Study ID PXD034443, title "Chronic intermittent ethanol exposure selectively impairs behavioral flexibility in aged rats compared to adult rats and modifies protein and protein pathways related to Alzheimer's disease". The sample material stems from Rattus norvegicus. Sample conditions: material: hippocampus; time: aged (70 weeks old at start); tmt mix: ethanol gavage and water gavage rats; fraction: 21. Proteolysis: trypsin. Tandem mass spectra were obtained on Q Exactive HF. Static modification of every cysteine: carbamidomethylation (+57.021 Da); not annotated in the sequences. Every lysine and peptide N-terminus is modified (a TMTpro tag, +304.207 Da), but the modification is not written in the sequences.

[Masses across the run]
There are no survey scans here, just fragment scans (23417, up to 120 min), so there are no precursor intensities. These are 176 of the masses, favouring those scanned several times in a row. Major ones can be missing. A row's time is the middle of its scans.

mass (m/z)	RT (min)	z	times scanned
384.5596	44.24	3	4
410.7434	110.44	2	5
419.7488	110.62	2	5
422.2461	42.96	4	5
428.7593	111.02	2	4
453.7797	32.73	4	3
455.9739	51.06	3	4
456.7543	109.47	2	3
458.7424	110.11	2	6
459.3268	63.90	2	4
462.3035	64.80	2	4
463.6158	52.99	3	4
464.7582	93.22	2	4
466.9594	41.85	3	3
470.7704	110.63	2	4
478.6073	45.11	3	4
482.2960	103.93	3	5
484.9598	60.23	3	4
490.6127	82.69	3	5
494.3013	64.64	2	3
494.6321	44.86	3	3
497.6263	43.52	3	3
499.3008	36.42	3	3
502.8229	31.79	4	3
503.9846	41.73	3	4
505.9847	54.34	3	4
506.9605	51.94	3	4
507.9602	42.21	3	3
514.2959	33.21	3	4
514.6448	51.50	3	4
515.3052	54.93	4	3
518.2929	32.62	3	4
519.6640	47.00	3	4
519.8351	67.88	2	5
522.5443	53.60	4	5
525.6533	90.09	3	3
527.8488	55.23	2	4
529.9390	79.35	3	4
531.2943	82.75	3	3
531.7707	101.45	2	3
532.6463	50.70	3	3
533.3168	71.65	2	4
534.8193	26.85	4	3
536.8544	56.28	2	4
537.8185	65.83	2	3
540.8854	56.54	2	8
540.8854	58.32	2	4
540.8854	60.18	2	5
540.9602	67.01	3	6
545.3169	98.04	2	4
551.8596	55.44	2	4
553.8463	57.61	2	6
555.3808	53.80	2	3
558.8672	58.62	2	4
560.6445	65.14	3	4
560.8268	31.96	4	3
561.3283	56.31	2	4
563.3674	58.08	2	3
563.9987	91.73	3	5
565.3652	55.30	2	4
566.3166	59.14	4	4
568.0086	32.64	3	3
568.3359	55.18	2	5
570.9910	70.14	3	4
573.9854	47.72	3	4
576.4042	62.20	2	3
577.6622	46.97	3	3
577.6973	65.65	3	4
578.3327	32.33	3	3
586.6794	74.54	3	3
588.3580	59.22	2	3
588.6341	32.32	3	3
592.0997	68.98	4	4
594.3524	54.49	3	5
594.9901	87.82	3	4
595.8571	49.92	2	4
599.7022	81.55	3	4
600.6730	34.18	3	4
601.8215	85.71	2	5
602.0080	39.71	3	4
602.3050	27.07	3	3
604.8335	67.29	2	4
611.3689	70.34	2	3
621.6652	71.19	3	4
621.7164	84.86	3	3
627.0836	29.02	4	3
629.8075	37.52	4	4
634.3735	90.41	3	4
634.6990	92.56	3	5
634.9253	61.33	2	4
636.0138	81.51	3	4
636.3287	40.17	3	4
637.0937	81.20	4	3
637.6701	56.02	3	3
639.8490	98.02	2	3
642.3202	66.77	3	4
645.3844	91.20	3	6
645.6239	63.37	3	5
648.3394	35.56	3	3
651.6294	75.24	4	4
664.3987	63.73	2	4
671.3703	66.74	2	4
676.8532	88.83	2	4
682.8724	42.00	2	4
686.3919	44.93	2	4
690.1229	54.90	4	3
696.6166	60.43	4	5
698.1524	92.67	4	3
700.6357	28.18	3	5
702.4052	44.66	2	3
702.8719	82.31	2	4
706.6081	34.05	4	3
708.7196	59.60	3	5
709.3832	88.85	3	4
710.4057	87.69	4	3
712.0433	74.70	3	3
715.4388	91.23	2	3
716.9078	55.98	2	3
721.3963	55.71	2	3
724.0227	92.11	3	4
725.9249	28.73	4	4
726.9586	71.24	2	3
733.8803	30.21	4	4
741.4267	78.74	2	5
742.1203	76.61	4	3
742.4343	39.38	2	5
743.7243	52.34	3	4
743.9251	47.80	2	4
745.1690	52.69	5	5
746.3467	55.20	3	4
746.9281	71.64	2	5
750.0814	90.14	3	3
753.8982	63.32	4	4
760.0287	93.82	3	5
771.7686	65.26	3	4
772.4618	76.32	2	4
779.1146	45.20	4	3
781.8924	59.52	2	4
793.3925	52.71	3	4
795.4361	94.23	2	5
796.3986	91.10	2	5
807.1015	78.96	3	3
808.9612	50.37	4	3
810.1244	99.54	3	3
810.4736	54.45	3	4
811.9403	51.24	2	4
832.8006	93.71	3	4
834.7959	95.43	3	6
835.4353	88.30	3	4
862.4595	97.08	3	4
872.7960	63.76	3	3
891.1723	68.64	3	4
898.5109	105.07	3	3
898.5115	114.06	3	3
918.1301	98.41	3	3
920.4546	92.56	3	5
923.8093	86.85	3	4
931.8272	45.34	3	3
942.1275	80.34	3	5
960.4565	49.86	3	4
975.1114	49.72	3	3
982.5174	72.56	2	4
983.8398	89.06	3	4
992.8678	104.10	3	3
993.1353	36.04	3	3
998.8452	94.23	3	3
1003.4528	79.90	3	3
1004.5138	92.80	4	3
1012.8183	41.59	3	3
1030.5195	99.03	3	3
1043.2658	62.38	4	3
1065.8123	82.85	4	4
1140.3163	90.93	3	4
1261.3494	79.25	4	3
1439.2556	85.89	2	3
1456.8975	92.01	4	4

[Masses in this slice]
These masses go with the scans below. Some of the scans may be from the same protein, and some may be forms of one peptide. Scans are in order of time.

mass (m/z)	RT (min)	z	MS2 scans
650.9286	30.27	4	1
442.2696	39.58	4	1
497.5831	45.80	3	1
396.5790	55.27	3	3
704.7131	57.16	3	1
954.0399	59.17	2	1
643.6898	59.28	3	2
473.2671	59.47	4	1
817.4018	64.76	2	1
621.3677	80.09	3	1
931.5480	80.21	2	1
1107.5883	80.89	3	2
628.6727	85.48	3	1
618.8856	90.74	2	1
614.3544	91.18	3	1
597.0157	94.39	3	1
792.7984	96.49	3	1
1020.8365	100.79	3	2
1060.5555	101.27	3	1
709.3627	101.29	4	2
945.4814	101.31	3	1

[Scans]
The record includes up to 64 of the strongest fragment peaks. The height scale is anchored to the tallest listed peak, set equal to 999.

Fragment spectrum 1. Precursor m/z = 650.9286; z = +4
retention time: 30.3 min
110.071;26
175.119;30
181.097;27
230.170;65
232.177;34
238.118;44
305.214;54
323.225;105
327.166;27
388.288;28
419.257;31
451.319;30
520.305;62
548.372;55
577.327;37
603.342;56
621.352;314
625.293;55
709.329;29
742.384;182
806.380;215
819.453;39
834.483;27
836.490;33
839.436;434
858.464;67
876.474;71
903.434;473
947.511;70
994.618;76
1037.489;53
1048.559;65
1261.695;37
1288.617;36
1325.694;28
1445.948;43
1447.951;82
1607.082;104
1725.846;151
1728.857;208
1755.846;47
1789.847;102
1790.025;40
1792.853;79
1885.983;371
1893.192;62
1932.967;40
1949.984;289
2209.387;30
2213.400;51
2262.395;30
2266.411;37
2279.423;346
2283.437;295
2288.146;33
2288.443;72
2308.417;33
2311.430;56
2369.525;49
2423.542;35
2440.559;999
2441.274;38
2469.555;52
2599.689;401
Candidate sequences:
#1 EQKPPKKPK: strong
Interpreted peaks: 451.319 -> y1; 548.372 -> y2; 1607.082 -> y6; 994.618 -> b3; 305.214 -> intact tag
Apparently also in the isolation window: NTTPTGATPPAGM[Oxidation]ASTR, charge 3, m/z 651.00; its peaks: 175.119 -> y1; 520.305 -> b2; 621.352 -> b3; 709.329 -> y7; 806.380 -> y8; 819.453 -> b5; 876.474 -> b6; 903.434 -> y9; 947.511 -> b7; 1048.559 -> b8

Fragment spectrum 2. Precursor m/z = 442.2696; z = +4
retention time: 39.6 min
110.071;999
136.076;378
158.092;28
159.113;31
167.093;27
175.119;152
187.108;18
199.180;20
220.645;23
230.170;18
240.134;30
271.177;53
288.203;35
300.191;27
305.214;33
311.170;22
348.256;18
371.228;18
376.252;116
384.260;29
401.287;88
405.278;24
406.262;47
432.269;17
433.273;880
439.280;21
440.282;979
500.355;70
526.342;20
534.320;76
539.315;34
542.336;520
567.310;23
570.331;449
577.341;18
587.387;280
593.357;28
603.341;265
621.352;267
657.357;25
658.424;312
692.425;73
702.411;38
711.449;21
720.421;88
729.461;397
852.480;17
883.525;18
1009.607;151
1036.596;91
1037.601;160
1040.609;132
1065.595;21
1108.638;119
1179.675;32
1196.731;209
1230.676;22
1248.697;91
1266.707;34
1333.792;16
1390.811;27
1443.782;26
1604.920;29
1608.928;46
Candidate sequences: no confident match

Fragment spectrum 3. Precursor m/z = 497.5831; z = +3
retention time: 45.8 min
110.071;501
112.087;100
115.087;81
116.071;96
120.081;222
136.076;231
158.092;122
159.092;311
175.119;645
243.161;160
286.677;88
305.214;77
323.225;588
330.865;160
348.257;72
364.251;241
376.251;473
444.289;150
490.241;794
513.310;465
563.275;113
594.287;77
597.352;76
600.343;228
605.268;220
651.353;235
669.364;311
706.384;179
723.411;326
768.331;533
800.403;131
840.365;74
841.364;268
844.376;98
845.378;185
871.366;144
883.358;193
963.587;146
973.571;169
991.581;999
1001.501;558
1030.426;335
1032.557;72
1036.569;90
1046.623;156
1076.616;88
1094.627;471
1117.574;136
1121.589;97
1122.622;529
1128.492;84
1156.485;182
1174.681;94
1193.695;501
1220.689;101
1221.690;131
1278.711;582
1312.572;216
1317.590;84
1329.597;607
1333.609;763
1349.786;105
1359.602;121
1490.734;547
Candidate sequences:
#1 RFDYDWER: very strong
Interpreted peaks: 175.119 -> y1; 490.241 -> y3; 605.268 -> y4; 768.331 -> y5; 883.358 -> y6; 1030.426 -> y7; 723.411 -> b3; 1001.501 -> b5; 158.092 -> y1-NH3; 706.384 -> b3-NH3; 1490.734 -> precursor; 112.087 -> imm. R-NH3; 120.081 -> imm. F; 136.076 -> imm. Y; 159.092 -> imm. W; 305.214 -> intact tag

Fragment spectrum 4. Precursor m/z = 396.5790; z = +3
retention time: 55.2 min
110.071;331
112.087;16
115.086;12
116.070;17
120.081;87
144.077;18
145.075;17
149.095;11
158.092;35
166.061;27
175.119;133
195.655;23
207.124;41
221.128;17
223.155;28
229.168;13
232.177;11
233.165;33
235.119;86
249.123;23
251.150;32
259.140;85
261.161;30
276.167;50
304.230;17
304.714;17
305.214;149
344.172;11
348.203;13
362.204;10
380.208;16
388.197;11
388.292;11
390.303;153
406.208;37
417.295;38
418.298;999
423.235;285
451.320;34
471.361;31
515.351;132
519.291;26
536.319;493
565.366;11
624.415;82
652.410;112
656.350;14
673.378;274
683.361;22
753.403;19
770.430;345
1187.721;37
Candidate sequences:
#1 LPHLFTR: very strong
Interpreted peaks: 175.119 -> y1; 276.167 -> y2; 423.235 -> y3; 536.319 -> y4; 673.378 -> y5; 770.430 -> y6; 418.298 -> b1; 515.351 -> b2; 652.410 -> b3; 158.092 -> y1-NH3; 259.140 -> y2-NH3; 406.208 -> y3-NH3; 519.291 -> y4-NH3; 656.350 -> y5-NH3; 753.403 -> y6-NH3; 390.303 -> a1; 624.415 -> a3; 1187.721 -> precursor; 207.124 -> PH-CO internal; 221.128 -> FT-CO internal; 223.155 -> HL-CO internal; 233.165 -> LF-CO internal; 235.119 -> PH internal; 249.123 -> FT internal; 251.150 -> HL internal; 261.161 -> LF internal; 348.203 -> PHL internal; 362.204 -> LFT internal; 110.071 -> imm. H; 112.087 -> imm. R-NH3; 120.081 -> imm. F; 305.214 -> intact tag

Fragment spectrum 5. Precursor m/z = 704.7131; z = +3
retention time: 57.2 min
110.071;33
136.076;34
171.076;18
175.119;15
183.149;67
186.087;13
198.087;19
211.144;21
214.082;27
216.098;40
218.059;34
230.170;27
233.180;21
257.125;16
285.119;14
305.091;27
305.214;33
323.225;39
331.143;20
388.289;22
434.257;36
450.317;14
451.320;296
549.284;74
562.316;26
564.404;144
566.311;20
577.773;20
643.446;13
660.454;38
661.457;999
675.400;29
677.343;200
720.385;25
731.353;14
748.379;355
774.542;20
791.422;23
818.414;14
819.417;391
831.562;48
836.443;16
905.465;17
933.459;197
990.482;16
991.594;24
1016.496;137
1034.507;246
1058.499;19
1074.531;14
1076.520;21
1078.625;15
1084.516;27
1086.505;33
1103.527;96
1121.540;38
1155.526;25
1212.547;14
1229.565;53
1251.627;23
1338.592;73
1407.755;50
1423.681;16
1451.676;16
Candidate sequences:
#1 EDQAANTSCGLPLK: very strong
Interpreted peaks: 451.320 -> y1; 564.404 -> y2; 661.457 -> y3; 774.542 -> y4; 831.562 -> y5; 991.594 -> y6; 1078.625 -> y7; 434.257 -> b1; 549.284 -> b2; 677.343 -> b3; 748.379 -> b4; 819.417 -> b5; 933.459 -> b6; 1034.507 -> b7; 1121.540 -> b8; 1338.592 -> b10; 1451.676 -> b11; 643.446 -> y3-H2O; 731.353 -> b4-NH3; 1016.496 -> b7-H2O; 1103.527 -> b8-H2O; 720.385 -> a4; 791.422 -> a5; 905.465 -> a6; 1423.681 -> a11; 183.149 -> LP-CO internal; 186.087 -> AN internal; 198.087 -> NT-H2O internal; 211.144 -> LP internal; 216.098 -> NT internal; 218.059 -> CG internal; 257.125 -> AAN internal; 305.091 -> SCG internal; 331.143 -> CGL internal; 305.214 -> intact tag

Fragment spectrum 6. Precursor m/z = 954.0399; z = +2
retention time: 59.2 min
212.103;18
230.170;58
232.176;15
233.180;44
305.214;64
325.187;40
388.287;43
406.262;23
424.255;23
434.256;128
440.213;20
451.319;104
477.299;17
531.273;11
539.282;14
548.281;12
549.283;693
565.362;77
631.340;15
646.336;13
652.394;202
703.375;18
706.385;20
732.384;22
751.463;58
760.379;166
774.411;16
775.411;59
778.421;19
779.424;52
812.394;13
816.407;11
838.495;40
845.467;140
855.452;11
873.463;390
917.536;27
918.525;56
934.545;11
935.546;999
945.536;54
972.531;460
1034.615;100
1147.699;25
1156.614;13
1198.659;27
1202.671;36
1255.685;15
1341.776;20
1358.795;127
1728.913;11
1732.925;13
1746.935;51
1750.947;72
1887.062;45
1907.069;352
Candidate sequences:
#1 EDPNLVPSVSNK: very strong
Interpreted peaks: 451.319 -> y1; 565.362 -> y2; 652.394 -> y3; 751.463 -> y4; 838.495 -> y5; 935.546 -> y6; 1034.615 -> y7; 1147.699 -> y8; 1358.795 -> y10; 434.256 -> b1; 549.283 -> b2; 646.336 -> b3; 760.379 -> b4; 873.463 -> b5; 972.531 -> b6; 1156.614 -> b8; 1255.685 -> b9; 917.536 -> y6-H2O; 918.525 -> y6-NH3; 1341.776 -> y10-NH3; 531.273 -> b2-H2O; 855.452 -> b5-H2O; 406.262 -> a1; 732.384 -> a4; 845.467 -> a5; 1907.069 -> precursor; 212.103 -> PN internal; 325.187 -> PNL internal; 424.255 -> PNLV internal; 440.213 -> DPNL internal; 305.214 -> intact tag

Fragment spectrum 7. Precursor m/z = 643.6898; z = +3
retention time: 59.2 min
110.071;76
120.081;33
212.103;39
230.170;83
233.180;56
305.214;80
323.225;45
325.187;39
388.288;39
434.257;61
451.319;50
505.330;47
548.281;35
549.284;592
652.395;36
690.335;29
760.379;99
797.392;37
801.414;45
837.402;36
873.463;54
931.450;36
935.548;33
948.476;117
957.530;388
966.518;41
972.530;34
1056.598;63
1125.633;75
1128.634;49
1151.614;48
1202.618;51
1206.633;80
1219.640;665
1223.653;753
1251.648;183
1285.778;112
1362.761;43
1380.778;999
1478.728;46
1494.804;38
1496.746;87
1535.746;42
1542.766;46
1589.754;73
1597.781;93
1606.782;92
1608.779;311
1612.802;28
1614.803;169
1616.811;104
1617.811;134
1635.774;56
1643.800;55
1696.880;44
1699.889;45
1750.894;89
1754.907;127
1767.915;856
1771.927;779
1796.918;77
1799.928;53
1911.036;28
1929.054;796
Candidate sequences: no confident match

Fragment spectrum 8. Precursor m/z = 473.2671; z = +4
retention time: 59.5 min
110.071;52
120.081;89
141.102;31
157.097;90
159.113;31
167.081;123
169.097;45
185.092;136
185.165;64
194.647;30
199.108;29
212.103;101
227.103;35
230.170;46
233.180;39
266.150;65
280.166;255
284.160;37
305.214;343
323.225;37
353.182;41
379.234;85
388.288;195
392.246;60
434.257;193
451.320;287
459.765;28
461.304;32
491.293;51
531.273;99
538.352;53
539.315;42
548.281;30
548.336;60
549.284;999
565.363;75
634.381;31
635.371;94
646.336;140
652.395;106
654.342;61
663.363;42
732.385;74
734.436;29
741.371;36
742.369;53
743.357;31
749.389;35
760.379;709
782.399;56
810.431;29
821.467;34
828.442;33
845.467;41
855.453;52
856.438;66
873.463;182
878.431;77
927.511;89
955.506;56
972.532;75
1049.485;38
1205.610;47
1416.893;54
Candidate sequences: unknown

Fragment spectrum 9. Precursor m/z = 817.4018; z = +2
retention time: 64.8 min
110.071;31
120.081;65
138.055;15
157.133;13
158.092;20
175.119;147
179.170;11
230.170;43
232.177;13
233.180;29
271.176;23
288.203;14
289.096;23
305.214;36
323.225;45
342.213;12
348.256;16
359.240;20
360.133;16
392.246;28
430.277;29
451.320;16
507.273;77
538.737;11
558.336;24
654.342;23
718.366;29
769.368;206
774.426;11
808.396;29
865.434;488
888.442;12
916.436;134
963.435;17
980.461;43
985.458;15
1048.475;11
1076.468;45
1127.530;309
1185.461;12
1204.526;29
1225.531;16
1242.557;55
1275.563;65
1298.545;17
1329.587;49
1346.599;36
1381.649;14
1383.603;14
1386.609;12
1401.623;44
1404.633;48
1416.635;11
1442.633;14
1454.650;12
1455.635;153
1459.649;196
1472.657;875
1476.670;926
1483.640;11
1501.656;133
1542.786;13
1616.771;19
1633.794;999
Candidate sequences:
#1 SDFDFCQAAIR: very strong
Interpreted peaks: 175.119 -> y1; 288.203 -> y2; 359.240 -> y3; 430.277 -> y4; 558.336 -> y5; 718.366 -> y6; 865.434 -> y7; 980.461 -> y8; 1127.530 -> y9; 1242.557 -> y10; 392.246 -> b1; 507.273 -> b2; 654.342 -> b3; 769.368 -> b4; 916.436 -> b5; 1076.468 -> b6; 1204.526 -> b7; 1275.563 -> b8; 1346.599 -> b9; 158.092 -> y1-NH3; 271.176 -> y2-NH3; 342.213 -> y3-NH3; 963.435 -> y8-NH3; 1225.531 -> y10-NH3; 888.442 -> a5; 1048.475 -> a6; 808.396 -> precursor-H2O++; 1633.794 -> precursor; 360.133 -> CQA internal; 120.081 -> imm. F; 305.214 -> intact tag

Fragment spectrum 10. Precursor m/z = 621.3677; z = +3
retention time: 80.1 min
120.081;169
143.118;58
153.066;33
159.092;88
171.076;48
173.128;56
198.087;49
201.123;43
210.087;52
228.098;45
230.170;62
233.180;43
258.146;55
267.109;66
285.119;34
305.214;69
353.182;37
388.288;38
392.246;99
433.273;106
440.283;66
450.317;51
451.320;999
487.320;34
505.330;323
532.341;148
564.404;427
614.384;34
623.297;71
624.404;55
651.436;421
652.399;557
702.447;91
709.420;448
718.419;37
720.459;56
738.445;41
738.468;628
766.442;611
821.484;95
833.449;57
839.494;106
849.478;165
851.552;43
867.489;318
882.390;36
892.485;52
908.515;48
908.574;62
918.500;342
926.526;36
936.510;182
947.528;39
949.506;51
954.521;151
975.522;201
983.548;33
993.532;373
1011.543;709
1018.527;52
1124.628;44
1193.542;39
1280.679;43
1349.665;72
Candidate sequences:
#1 SLFGGTSGLSSLK: very strong
Interpreted peaks: 451.320 -> y1; 564.404 -> y2; 651.436 -> y3; 738.468 -> y4; 851.552 -> y5; 908.574 -> y6; 392.246 -> b1; 505.330 -> b2; 652.399 -> b3; 709.420 -> b4; 766.442 -> b5; 867.489 -> b6; 954.521 -> b7; 1011.543 -> b8; 1124.628 -> b9; 720.459 -> y4-H2O; 487.320 -> b2-H2O; 849.478 -> b6-H2O; 936.510 -> b7-H2O; 993.532 -> b8-H2O; 1280.679 -> b11-H2O; 624.404 -> a3; 738.445 -> a5; 839.494 -> a6; 926.526 -> a7; 983.548 -> a8; 173.128 -> LS-CO internal; 201.123 -> LS internal; 258.146 -> SGL internal; 120.081 -> imm. F; 305.214 -> intact tag

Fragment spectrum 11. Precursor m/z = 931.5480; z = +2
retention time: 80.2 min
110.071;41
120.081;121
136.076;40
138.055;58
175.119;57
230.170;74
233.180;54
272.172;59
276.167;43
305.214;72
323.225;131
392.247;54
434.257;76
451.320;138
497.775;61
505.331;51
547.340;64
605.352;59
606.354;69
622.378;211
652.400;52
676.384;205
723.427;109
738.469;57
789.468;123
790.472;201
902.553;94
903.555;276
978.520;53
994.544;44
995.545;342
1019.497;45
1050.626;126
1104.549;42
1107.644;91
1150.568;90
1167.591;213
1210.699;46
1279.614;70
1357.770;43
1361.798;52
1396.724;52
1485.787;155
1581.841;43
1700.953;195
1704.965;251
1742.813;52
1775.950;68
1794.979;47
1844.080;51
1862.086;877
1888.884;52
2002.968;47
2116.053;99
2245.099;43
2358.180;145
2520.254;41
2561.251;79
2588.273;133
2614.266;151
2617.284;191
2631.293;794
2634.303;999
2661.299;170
The same neutral mass as scan 10, at another charge and at about the same time. Recurring here: scan 10's b1, b2, b3, y1 and y4.
Candidate sequences:
#1 SLFGGTSGLSSLK: strong
Interpreted peaks: 451.320 -> y1; 738.469 -> y4; 1210.699 -> y10; 1357.770 -> y11; 392.247 -> b1; 505.331 -> b2; 652.400 -> b3; 1862.086 -> precursor; 120.081 -> imm. F; 305.214 -> intact tag
Apparently also in the isolation window: ELELLFGCQVEGDAAETPPRPR, charge 3, m/z 930.15; its peaks: 175.119 -> y1; 272.172 -> y2; 547.340 -> b2; 622.378 -> y5; 676.384 -> b3; 723.427 -> y6; 789.468 -> b4; 902.553 -> b5; 994.544 -> y9

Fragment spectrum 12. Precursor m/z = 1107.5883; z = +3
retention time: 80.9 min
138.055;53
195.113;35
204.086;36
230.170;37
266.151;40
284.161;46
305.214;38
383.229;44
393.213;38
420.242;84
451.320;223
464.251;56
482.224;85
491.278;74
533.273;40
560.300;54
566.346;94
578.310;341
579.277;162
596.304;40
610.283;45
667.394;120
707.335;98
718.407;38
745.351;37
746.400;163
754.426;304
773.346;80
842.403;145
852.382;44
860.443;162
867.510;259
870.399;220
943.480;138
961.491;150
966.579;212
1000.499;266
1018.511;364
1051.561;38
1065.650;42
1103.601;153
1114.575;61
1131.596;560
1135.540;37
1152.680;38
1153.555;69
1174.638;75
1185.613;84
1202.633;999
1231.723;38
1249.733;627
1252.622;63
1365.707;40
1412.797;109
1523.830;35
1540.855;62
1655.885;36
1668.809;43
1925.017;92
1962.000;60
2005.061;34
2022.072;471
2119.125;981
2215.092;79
Candidate sequences:
#1 DASPANTGLAPPPTADQYPSVVLSTDK: very strong
Interpreted peaks: 451.320 -> y1; 566.346 -> y2; 667.394 -> y3; 754.426 -> y4; 867.510 -> y5; 966.579 -> y6; 1065.650 -> y7; 1152.680 -> y8; 1249.733 -> y9; 1412.797 -> y10; 1540.855 -> y11; 1655.885 -> y12; 1925.017 -> y15; 2022.072 -> y16; 2119.125 -> y17; 420.242 -> b1; 491.278 -> b2; 578.310 -> b3; 746.400 -> b5; 860.443 -> b6; 961.491 -> b7; 1018.511 -> b8; 1131.596 -> b9; 1202.633 -> b10; 1231.723 -> y9-H2O; 1523.830 -> y11-NH3; 2005.061 -> y16-NH3; 1051.561 -> y17-NH3++; 560.300 -> b3-H2O; 943.480 -> b7-H2O; 1000.499 -> b8-H2O; 1114.575 -> b9-NH3; 1185.613 -> b10-NH3; 718.407 -> a5; 1103.601 -> a9; 1174.638 -> a10; 195.113 -> PP internal; 266.151 -> APP internal; 284.161 -> PSV internal; 383.229 -> PSVV internal; 393.213 -> PPPT internal; 464.251 -> PPPTA internal; 482.224 -> PPTAD internal; 579.277 -> PPPTAD internal; 610.283 -> PPTADQ internal; 305.214 -> intact tag

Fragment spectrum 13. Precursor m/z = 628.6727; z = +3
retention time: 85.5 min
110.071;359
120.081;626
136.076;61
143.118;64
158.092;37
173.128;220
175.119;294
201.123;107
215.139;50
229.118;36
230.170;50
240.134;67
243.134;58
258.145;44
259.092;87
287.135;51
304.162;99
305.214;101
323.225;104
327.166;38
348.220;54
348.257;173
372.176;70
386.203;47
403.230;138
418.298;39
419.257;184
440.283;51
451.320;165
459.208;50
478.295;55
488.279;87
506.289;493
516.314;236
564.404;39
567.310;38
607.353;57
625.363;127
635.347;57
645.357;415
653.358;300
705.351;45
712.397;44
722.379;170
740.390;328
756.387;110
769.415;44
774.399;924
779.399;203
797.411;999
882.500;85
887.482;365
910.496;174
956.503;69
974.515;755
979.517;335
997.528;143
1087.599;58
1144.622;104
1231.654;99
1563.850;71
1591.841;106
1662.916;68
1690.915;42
Candidate sequences:
#1 NSFSGLSIEEIVER: very strong
Interpreted peaks: 175.119 -> y1; 304.162 -> y2; 403.230 -> y3; 516.314 -> y4; 645.357 -> y5; 774.399 -> y6; 887.482 -> y7; 974.515 -> y8; 1087.599 -> y9; 1144.622 -> y10; 1231.654 -> y11; 419.257 -> b1; 506.289 -> b2; 653.358 -> b3; 740.390 -> b4; 797.411 -> b5; 910.496 -> b6; 997.528 -> b7; 158.092 -> y1-NH3; 287.135 -> y2-NH3; 386.203 -> y3-NH3; 756.387 -> y6-H2O; 956.503 -> y8-H2O; 488.279 -> b2-H2O; 635.347 -> b3-H2O; 722.379 -> b4-H2O; 779.399 -> b5-H2O; 979.517 -> b7-H2O; 478.295 -> a2; 625.363 -> a3; 712.397 -> a4; 769.415 -> a5; 882.500 -> a6; 173.128 -> LS-CO internal; 201.123 -> LS internal; 215.139 -> IE-CO internal; 229.118 -> VE internal; 240.134 -> SGL-H2O internal; 243.134 -> IE internal; 258.145 -> SGL internal; 259.092 -> EE internal; 372.176 -> IEE internal; 459.208 -> SIEE internal; 120.081 -> imm. F; 305.214 -> intact tag

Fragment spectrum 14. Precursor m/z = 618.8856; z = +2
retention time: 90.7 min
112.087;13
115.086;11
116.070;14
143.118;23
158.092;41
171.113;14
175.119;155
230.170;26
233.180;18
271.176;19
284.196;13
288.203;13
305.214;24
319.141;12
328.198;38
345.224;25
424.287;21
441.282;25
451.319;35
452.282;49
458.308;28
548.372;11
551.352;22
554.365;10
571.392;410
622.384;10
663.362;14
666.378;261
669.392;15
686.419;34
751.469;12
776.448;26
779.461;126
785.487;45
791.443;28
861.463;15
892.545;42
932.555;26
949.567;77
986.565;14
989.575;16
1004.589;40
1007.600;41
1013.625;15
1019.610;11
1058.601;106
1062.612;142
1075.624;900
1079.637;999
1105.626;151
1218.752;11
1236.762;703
Candidate sequences:
#1 FVDILGLR: very strong
Interpreted peaks: 175.119 -> y1; 288.203 -> y2; 345.224 -> y3; 458.308 -> y4; 571.392 -> y5; 686.419 -> y6; 785.487 -> y7; 452.282 -> b1; 551.352 -> b2; 666.378 -> b3; 779.461 -> b4; 892.545 -> b5; 949.567 -> b6; 158.092 -> y1-NH3; 271.176 -> y2-NH3; 328.198 -> y3-NH3; 441.282 -> y4-NH3; 554.365 -> y5-NH3; 669.392 -> y6-NH3; 424.287 -> a1; 751.469 -> a4; 1236.762 -> precursor; 284.196 -> ILG internal; 112.087 -> imm. R-NH3; 305.214 -> intact tag

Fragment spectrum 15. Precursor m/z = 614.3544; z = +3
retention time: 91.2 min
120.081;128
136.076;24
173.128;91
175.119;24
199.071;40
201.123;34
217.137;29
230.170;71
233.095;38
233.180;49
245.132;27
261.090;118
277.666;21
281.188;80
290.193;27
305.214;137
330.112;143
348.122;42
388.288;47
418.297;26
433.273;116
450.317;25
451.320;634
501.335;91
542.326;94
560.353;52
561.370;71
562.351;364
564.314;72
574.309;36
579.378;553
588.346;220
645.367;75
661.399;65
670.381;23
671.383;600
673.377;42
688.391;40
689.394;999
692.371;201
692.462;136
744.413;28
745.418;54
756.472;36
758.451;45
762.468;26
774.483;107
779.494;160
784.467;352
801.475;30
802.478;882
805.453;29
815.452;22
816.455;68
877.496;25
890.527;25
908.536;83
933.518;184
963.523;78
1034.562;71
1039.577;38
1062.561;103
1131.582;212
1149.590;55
Candidate sequences:
#1 PWTIMESLQK: very strong
Interpreted peaks: 451.320 -> y1; 579.378 -> y2; 290.193 -> y2++; 692.462 -> y3; 779.494 -> y4; 908.536 -> y5; 1039.577 -> y6; 588.346 -> b2; 689.394 -> b3; 802.478 -> b4; 933.518 -> b5; 1062.561 -> b6; 1149.590 -> b7; 561.370 -> y2-H2O; 562.351 -> y2-NH3; 762.468 -> y4-NH3; 890.527 -> y5-H2O; 671.383 -> b3-H2O; 784.467 -> b4-H2O; 1131.582 -> b7-H2O; 560.353 -> a2; 661.399 -> a3; 774.483 -> a4; 1034.562 -> a6; 173.128 -> SL-CO internal; 201.123 -> SL internal; 217.137 -> IM-CO internal; 233.095 -> ME-CO internal; 245.132 -> IM internal; 261.090 -> ME internal; 330.112 -> MES-H2O internal; 348.122 -> MES internal; 305.214 -> intact tag

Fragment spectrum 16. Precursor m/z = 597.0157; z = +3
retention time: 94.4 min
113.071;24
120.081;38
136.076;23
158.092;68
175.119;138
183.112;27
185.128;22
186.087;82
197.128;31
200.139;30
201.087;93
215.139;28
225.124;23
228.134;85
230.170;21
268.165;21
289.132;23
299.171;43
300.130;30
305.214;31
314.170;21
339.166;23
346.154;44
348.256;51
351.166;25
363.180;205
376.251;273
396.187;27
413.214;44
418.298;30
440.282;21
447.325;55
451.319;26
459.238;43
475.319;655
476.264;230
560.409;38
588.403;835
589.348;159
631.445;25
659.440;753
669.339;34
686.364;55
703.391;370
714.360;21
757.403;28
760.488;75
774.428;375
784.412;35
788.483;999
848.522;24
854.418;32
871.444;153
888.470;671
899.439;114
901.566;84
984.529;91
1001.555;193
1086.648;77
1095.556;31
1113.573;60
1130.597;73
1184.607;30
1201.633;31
Candidate sequences:
#1 AVLAELNANLLGMR: very strong
Interpreted peaks: 175.119 -> y1; 363.180 -> y3; 476.264 -> y4; 589.348 -> y5; 703.391 -> y6; 774.428 -> y7; 888.470 -> y8; 1001.555 -> y9; 1130.597 -> y10; 1201.633 -> y11; 376.251 -> b1; 475.319 -> b2; 588.403 -> b3; 659.440 -> b4; 788.483 -> b5; 901.566 -> b6; 1086.648 -> b8; 158.092 -> y1-NH3; 289.132 -> y2-NH3; 346.154 -> y3-NH3; 459.238 -> y4-NH3; 686.364 -> y6-NH3; 757.403 -> y7-NH3; 871.444 -> y8-NH3; 984.529 -> y9-NH3; 1113.573 -> y10-NH3; 1184.607 -> y11-NH3; 348.256 -> a1; 447.325 -> a2; 560.409 -> a3; 631.445 -> a4; 760.488 -> a5; 185.128 -> LA internal; 186.087 -> NA internal; 200.139 -> LN-CO internal; 201.087 -> AE internal; 228.134 -> LN internal; 299.171 -> LNA internal; 300.130 -> NAN internal; 314.170 -> LAE internal; 413.214 -> LNAN internal; 305.214 -> intact tag

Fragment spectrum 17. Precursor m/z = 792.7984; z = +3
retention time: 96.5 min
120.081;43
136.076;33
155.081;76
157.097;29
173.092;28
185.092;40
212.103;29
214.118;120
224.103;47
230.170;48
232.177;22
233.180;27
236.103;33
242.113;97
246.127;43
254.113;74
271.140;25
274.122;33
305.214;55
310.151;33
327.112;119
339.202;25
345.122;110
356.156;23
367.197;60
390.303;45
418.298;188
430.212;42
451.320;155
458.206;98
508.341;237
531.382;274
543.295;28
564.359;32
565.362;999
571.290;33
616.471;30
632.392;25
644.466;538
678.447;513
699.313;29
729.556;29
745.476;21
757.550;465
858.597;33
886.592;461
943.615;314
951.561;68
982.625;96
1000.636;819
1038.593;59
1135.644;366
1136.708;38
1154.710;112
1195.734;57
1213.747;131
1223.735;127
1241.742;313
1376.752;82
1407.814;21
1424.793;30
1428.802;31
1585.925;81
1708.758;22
Candidate sequences:
#1 LLLLEGGPGSPSCLLGGK: very strong
Interpreted peaks: 451.320 -> y1; 508.341 -> y2; 565.362 -> y3; 678.447 -> y4; 951.561 -> y6; 1038.593 -> y7; 1135.644 -> y8; 1376.752 -> y11; 418.298 -> b1; 531.382 -> b2; 644.466 -> b3; 757.550 -> b4; 886.592 -> b5; 943.615 -> b6; 1000.636 -> b7; 1154.710 -> b9; 1241.742 -> b10; 982.625 -> b7-H2O; 1136.708 -> b9-H2O; 1223.735 -> b10-H2O; 1407.814 -> b12-H2O; 390.303 -> a1; 616.471 -> a3; 729.556 -> a4; 858.597 -> a5; 1213.747 -> a10; 155.081 -> GP internal; 157.097 -> SP-CO internal; 185.092 -> SP internal; 212.103 -> GGP internal; 224.103 -> PGS-H2O internal; 242.113 -> PGS internal; 246.127 -> CL-CO internal; 274.122 -> CL internal; 327.112 -> PSC-H2O internal; 345.122 -> PSC internal; 458.206 -> PSCL internal; 571.290 -> PSCLL internal; 305.214 -> intact tag

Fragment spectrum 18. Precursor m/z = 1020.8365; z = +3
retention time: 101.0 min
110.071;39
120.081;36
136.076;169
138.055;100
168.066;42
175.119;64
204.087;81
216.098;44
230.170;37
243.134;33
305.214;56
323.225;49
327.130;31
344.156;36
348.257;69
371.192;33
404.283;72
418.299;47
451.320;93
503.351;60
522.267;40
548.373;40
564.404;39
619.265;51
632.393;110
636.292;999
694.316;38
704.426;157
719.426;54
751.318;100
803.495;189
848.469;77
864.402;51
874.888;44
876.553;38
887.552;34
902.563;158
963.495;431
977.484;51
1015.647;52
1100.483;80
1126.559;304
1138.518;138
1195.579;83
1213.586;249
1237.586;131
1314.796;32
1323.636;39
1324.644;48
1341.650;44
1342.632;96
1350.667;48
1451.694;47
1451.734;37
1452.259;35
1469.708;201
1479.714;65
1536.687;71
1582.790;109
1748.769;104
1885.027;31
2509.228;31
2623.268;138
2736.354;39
Candidate sequences:
#1 VVESEDYSQQLEIVCLIDPGCFR: very strong
Interpreted peaks: 175.119 -> y1; 636.292 -> y5; 751.318 -> y6; 864.402 -> y7; 977.484 -> y8; 404.283 -> b1; 503.351 -> b2; 632.393 -> b3; 719.426 -> b4; 848.469 -> b5; 963.495 -> b6; 1126.559 -> b7; 1213.586 -> b8; 1341.650 -> b9; 1469.708 -> b10; 1582.790 -> b11; 619.265 -> y5-NH3; 1195.579 -> b8-H2O; 1323.636 -> b9-H2O; 1451.694 -> b10-H2O; 216.098 -> SQ internal; 243.134 -> LE internal; 344.156 -> SQQ internal; 371.192 -> QLE internal; 120.081 -> imm. F; 136.076 -> imm. Y; 305.214 -> intact tag; 1324.644 -> b9-H2O 13C

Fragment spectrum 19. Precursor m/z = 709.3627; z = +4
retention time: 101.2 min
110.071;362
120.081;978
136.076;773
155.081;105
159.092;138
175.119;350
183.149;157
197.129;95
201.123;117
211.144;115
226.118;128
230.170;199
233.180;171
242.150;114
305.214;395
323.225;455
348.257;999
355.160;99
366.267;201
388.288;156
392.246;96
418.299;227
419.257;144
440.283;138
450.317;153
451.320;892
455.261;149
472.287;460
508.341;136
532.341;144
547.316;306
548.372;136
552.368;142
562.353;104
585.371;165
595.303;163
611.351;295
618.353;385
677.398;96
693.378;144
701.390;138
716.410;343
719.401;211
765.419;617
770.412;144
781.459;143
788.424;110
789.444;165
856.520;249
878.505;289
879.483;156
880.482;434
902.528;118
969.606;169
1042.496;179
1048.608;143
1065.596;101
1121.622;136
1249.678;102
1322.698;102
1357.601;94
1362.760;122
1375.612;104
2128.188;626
Candidate sequences:
#1 NAGATCYMNSVIQQLYMIPSIR: strong
Interpreted peaks: 175.119 -> y1; 472.287 -> y4; 585.371 -> y5; 716.410 -> y6; 879.483 -> y7; 419.257 -> b1; 547.316 -> b3; 618.353 -> b4; 719.401 -> b5; 1042.496 -> b7; 455.261 -> y4-NH3; 701.390 -> b5-H2O; 136.076 -> imm. Y; 305.214 -> intact tag

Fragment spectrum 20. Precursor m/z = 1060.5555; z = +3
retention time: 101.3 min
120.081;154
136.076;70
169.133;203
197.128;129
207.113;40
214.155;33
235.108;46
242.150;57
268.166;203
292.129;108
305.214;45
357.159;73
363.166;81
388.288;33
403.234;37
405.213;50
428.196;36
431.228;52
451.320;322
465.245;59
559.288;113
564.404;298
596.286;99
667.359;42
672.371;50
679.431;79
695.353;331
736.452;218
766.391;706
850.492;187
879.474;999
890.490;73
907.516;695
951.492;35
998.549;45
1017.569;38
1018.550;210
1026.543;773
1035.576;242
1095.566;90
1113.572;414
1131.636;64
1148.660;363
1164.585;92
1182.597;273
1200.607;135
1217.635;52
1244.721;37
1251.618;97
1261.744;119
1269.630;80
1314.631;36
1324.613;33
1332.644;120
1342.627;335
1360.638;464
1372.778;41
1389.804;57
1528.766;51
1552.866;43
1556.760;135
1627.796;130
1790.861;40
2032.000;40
Candidate sequences:
#1 CMVALFSSCPVAYQILQGNGDLK: very strong
Interpreted peaks: 451.320 -> y1; 564.404 -> y2; 679.431 -> y3; 736.452 -> y4; 850.492 -> y5; 907.516 -> y6; 1035.576 -> y7; 1148.660 -> y8; 1261.744 -> y9; 1389.804 -> y10; 1552.866 -> y11; 465.245 -> b1; 596.286 -> b2; 695.353 -> b3; 766.391 -> b4; 879.474 -> b5; 1026.543 -> b6; 1113.572 -> b7; 1200.607 -> b8; 1360.638 -> b9; 1556.760 -> b11; 1627.796 -> b12; 1790.861 -> b13; 2032.000 -> b15; 890.490 -> y6-NH3; 1017.569 -> y7-H2O; 1018.550 -> y7-NH3; 1131.636 -> y8-NH3; 1244.721 -> y9-NH3; 1372.778 -> y10-NH3; 1095.566 -> b7-H2O; 1182.597 -> b8-H2O; 1342.627 -> b9-H2O; 667.359 -> a3; 998.549 -> a6; 1332.644 -> a9; 1528.766 -> a11; 169.133 -> PV-CO internal; 197.128 -> PV internal; 207.113 -> FS-CO internal; 214.155 -> QI-CO internal; 235.108 -> FS internal; 242.150 -> QI internal; 268.166 -> PVA internal; 292.129 -> YQ internal; 357.159 -> CPV internal; 363.166 -> AYQ internal; 405.213 -> YQI internal; 428.196 -> CPVA internal; 431.228 -> PVAY internal; 559.288 -> PVAYQ internal; 672.371 -> PVAYQI internal; 120.081 -> imm. F; 136.076 -> imm. Y; 305.214 -> intact tag

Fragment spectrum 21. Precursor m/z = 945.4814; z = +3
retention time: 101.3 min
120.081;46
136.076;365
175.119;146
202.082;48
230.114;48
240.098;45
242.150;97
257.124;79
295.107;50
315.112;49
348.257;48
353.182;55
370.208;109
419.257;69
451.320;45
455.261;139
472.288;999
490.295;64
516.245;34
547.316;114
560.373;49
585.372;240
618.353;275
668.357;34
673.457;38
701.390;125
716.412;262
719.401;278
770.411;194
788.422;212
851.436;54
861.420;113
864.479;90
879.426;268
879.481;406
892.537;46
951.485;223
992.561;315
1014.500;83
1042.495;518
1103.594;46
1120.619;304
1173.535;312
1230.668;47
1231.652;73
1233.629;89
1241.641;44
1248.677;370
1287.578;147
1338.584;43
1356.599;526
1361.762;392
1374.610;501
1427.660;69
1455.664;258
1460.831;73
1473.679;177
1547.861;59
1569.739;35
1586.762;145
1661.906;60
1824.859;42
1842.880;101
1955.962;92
Same neutral mass as scan 19, at another charge and at about the same time. Shared peaks include that scan's b4, b5, b7, y1, y4, y5, y6 and y7.
Candidate sequences:
#1 NAGATCYMNSVIQQLYMIPSIR: very strong
Interpreted peaks: 175.119 -> y1; 472.288 -> y4; 585.372 -> y5; 716.412 -> y6; 879.481 -> y7; 992.561 -> y8; 1120.619 -> y9; 1248.677 -> y10; 1361.762 -> y11; 1460.831 -> y12; 1547.861 -> y13; 1661.906 -> y14; 419.257 -> b1; 490.295 -> b2; 547.316 -> b3; 618.353 -> b4; 719.401 -> b5; 879.426 -> b6; 1042.495 -> b7; 1173.535 -> b8; 1287.578 -> b9; 1374.610 -> b10; 1473.679 -> b11; 1586.762 -> b12; 1842.880 -> b14; 1955.962 -> b15; 455.261 -> y4-NH3; 1103.594 -> y9-NH3; 1230.668 -> y10-H2O; 1231.652 -> y10-NH3; 701.390 -> b5-H2O; 861.420 -> b6-H2O; 1356.599 -> b10-H2O; 1455.664 -> b11-H2O; 1569.739 -> b12-NH3; 1824.859 -> b14-H2O; 851.436 -> a6; 1014.500 -> a7; 202.082 -> NS internal; 230.114 -> GAT internal; 242.150 -> IQ internal; 257.124 -> QQ internal; 370.208 -> IQQ internal; 136.076 -> imm. Y

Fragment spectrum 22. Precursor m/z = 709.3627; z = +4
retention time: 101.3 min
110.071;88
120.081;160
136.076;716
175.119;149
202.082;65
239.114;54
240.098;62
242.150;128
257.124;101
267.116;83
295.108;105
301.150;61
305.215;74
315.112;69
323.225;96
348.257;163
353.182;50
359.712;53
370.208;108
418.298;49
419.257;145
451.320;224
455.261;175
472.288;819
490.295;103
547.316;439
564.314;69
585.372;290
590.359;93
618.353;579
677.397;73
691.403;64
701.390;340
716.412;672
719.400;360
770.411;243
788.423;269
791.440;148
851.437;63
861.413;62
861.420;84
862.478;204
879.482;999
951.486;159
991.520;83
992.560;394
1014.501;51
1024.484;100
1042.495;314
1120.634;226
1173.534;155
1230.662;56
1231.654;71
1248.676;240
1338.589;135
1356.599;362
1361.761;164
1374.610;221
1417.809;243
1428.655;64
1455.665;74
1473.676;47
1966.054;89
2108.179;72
The same precursor as scan 19 and at about the same time. The peaks in common include that scan's b4, b5, b7, y1, y4, y5, y6 and y7.
Candidate sequences:
#1 NAGATCYMNSVIQQLYMIPSIR: very strong
Interpreted peaks: 175.119 -> y1; 472.288 -> y4; 585.372 -> y5; 716.412 -> y6; 879.482 -> y7; 992.560 -> y8; 1248.676 -> y10; 1361.761 -> y11; 419.257 -> b1; 490.295 -> b2; 547.316 -> b3; 618.353 -> b4; 719.400 -> b5; 1042.495 -> b7; 1173.534 -> b8; 1374.610 -> b10; 1473.676 -> b11; 455.261 -> y4-NH3; 1230.662 -> y10-H2O; 1231.654 -> y10-NH3; 701.390 -> b5-H2O; 861.420 -> b6-H2O; 1024.484 -> b7-H2O; 1356.599 -> b10-H2O; 1455.665 -> b11-H2O; 590.359 -> a4; 691.403 -> a5; 1014.501 -> a7; 202.082 -> NS internal; 242.150 -> IQ internal; 257.124 -> QQ internal; 301.150 -> NSV internal; 370.208 -> IQQ internal; 136.076 -> imm. Y; 305.215 -> intact tag

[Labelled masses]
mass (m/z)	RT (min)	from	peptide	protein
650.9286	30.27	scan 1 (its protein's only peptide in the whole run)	EQKPPKKPK	Mecp2 (rests on one peptide)
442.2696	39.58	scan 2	unlabelled	-
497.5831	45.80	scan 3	RFDYDWER	Usp9x
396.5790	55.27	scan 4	LPHLFTR	Hectd4
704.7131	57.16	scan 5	EDQAANTSCGLPLK	Hectd4
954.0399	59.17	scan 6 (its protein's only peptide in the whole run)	EDPNLVPSVSNK	Cox5b (rests on one peptide)
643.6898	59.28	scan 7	unlabelled	-
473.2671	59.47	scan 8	unlabelled	-
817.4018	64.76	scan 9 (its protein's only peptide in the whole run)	SDFDFCQAAIR	Thnsl1 (rests on one peptide)
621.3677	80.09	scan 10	SLFGGTSGLSSLK	Hectd4
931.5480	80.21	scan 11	SLFGGTSGLSSLK	Hectd4
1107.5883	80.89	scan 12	DASPANTGLAPPPTADQYPSVVLSTDK	Hectd4
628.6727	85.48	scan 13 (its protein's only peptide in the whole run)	NSFSGLSIEEIVER	Ttc3 (rests on one peptide)
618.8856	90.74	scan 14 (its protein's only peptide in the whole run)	FVDILGLR	Ctnnbl1 (rests on one peptide)
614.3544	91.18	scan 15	PWTIMESLQK	Dync1li2
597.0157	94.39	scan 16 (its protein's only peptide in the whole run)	AVLAELNANLLGMR	Nemf (rests on one peptide)
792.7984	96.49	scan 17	LLLLEGGPGSPSCLLGGK	Hectd4
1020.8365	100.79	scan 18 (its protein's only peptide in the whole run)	VVESEDYSQQLEIVCLIDPGCFR	Sbds (rests on one peptide)
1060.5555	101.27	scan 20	CMVALFSSCPVAYQILQGNGDLK	Usp9x
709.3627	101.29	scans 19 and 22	NAGATCYMNSVIQQLYMIPSIR	Usp9x
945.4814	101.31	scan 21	NAGATCYMNSVIQQLYMIPSIR	Usp9x

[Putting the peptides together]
- Scans 3, 19, 20, 21 and 22: 3 peptides of ubiquitinyl hydrolase 1 (Usp9x, A0A0G2K2C7). These scans cover residues 1566-1587, 1804-1811 and 2395-2417 of its 2559 residues.
- Scans 4, 5, 10, 11, 12 and 17: 5 peptides of HECT domain E3 ubiquitin protein ligase 4 (Hectd4, A0A8I5ZZM0). These scans cover residues 347-364, 590-603, 634-646, 2971-2977 and 3155-3181 of its 4506 residues.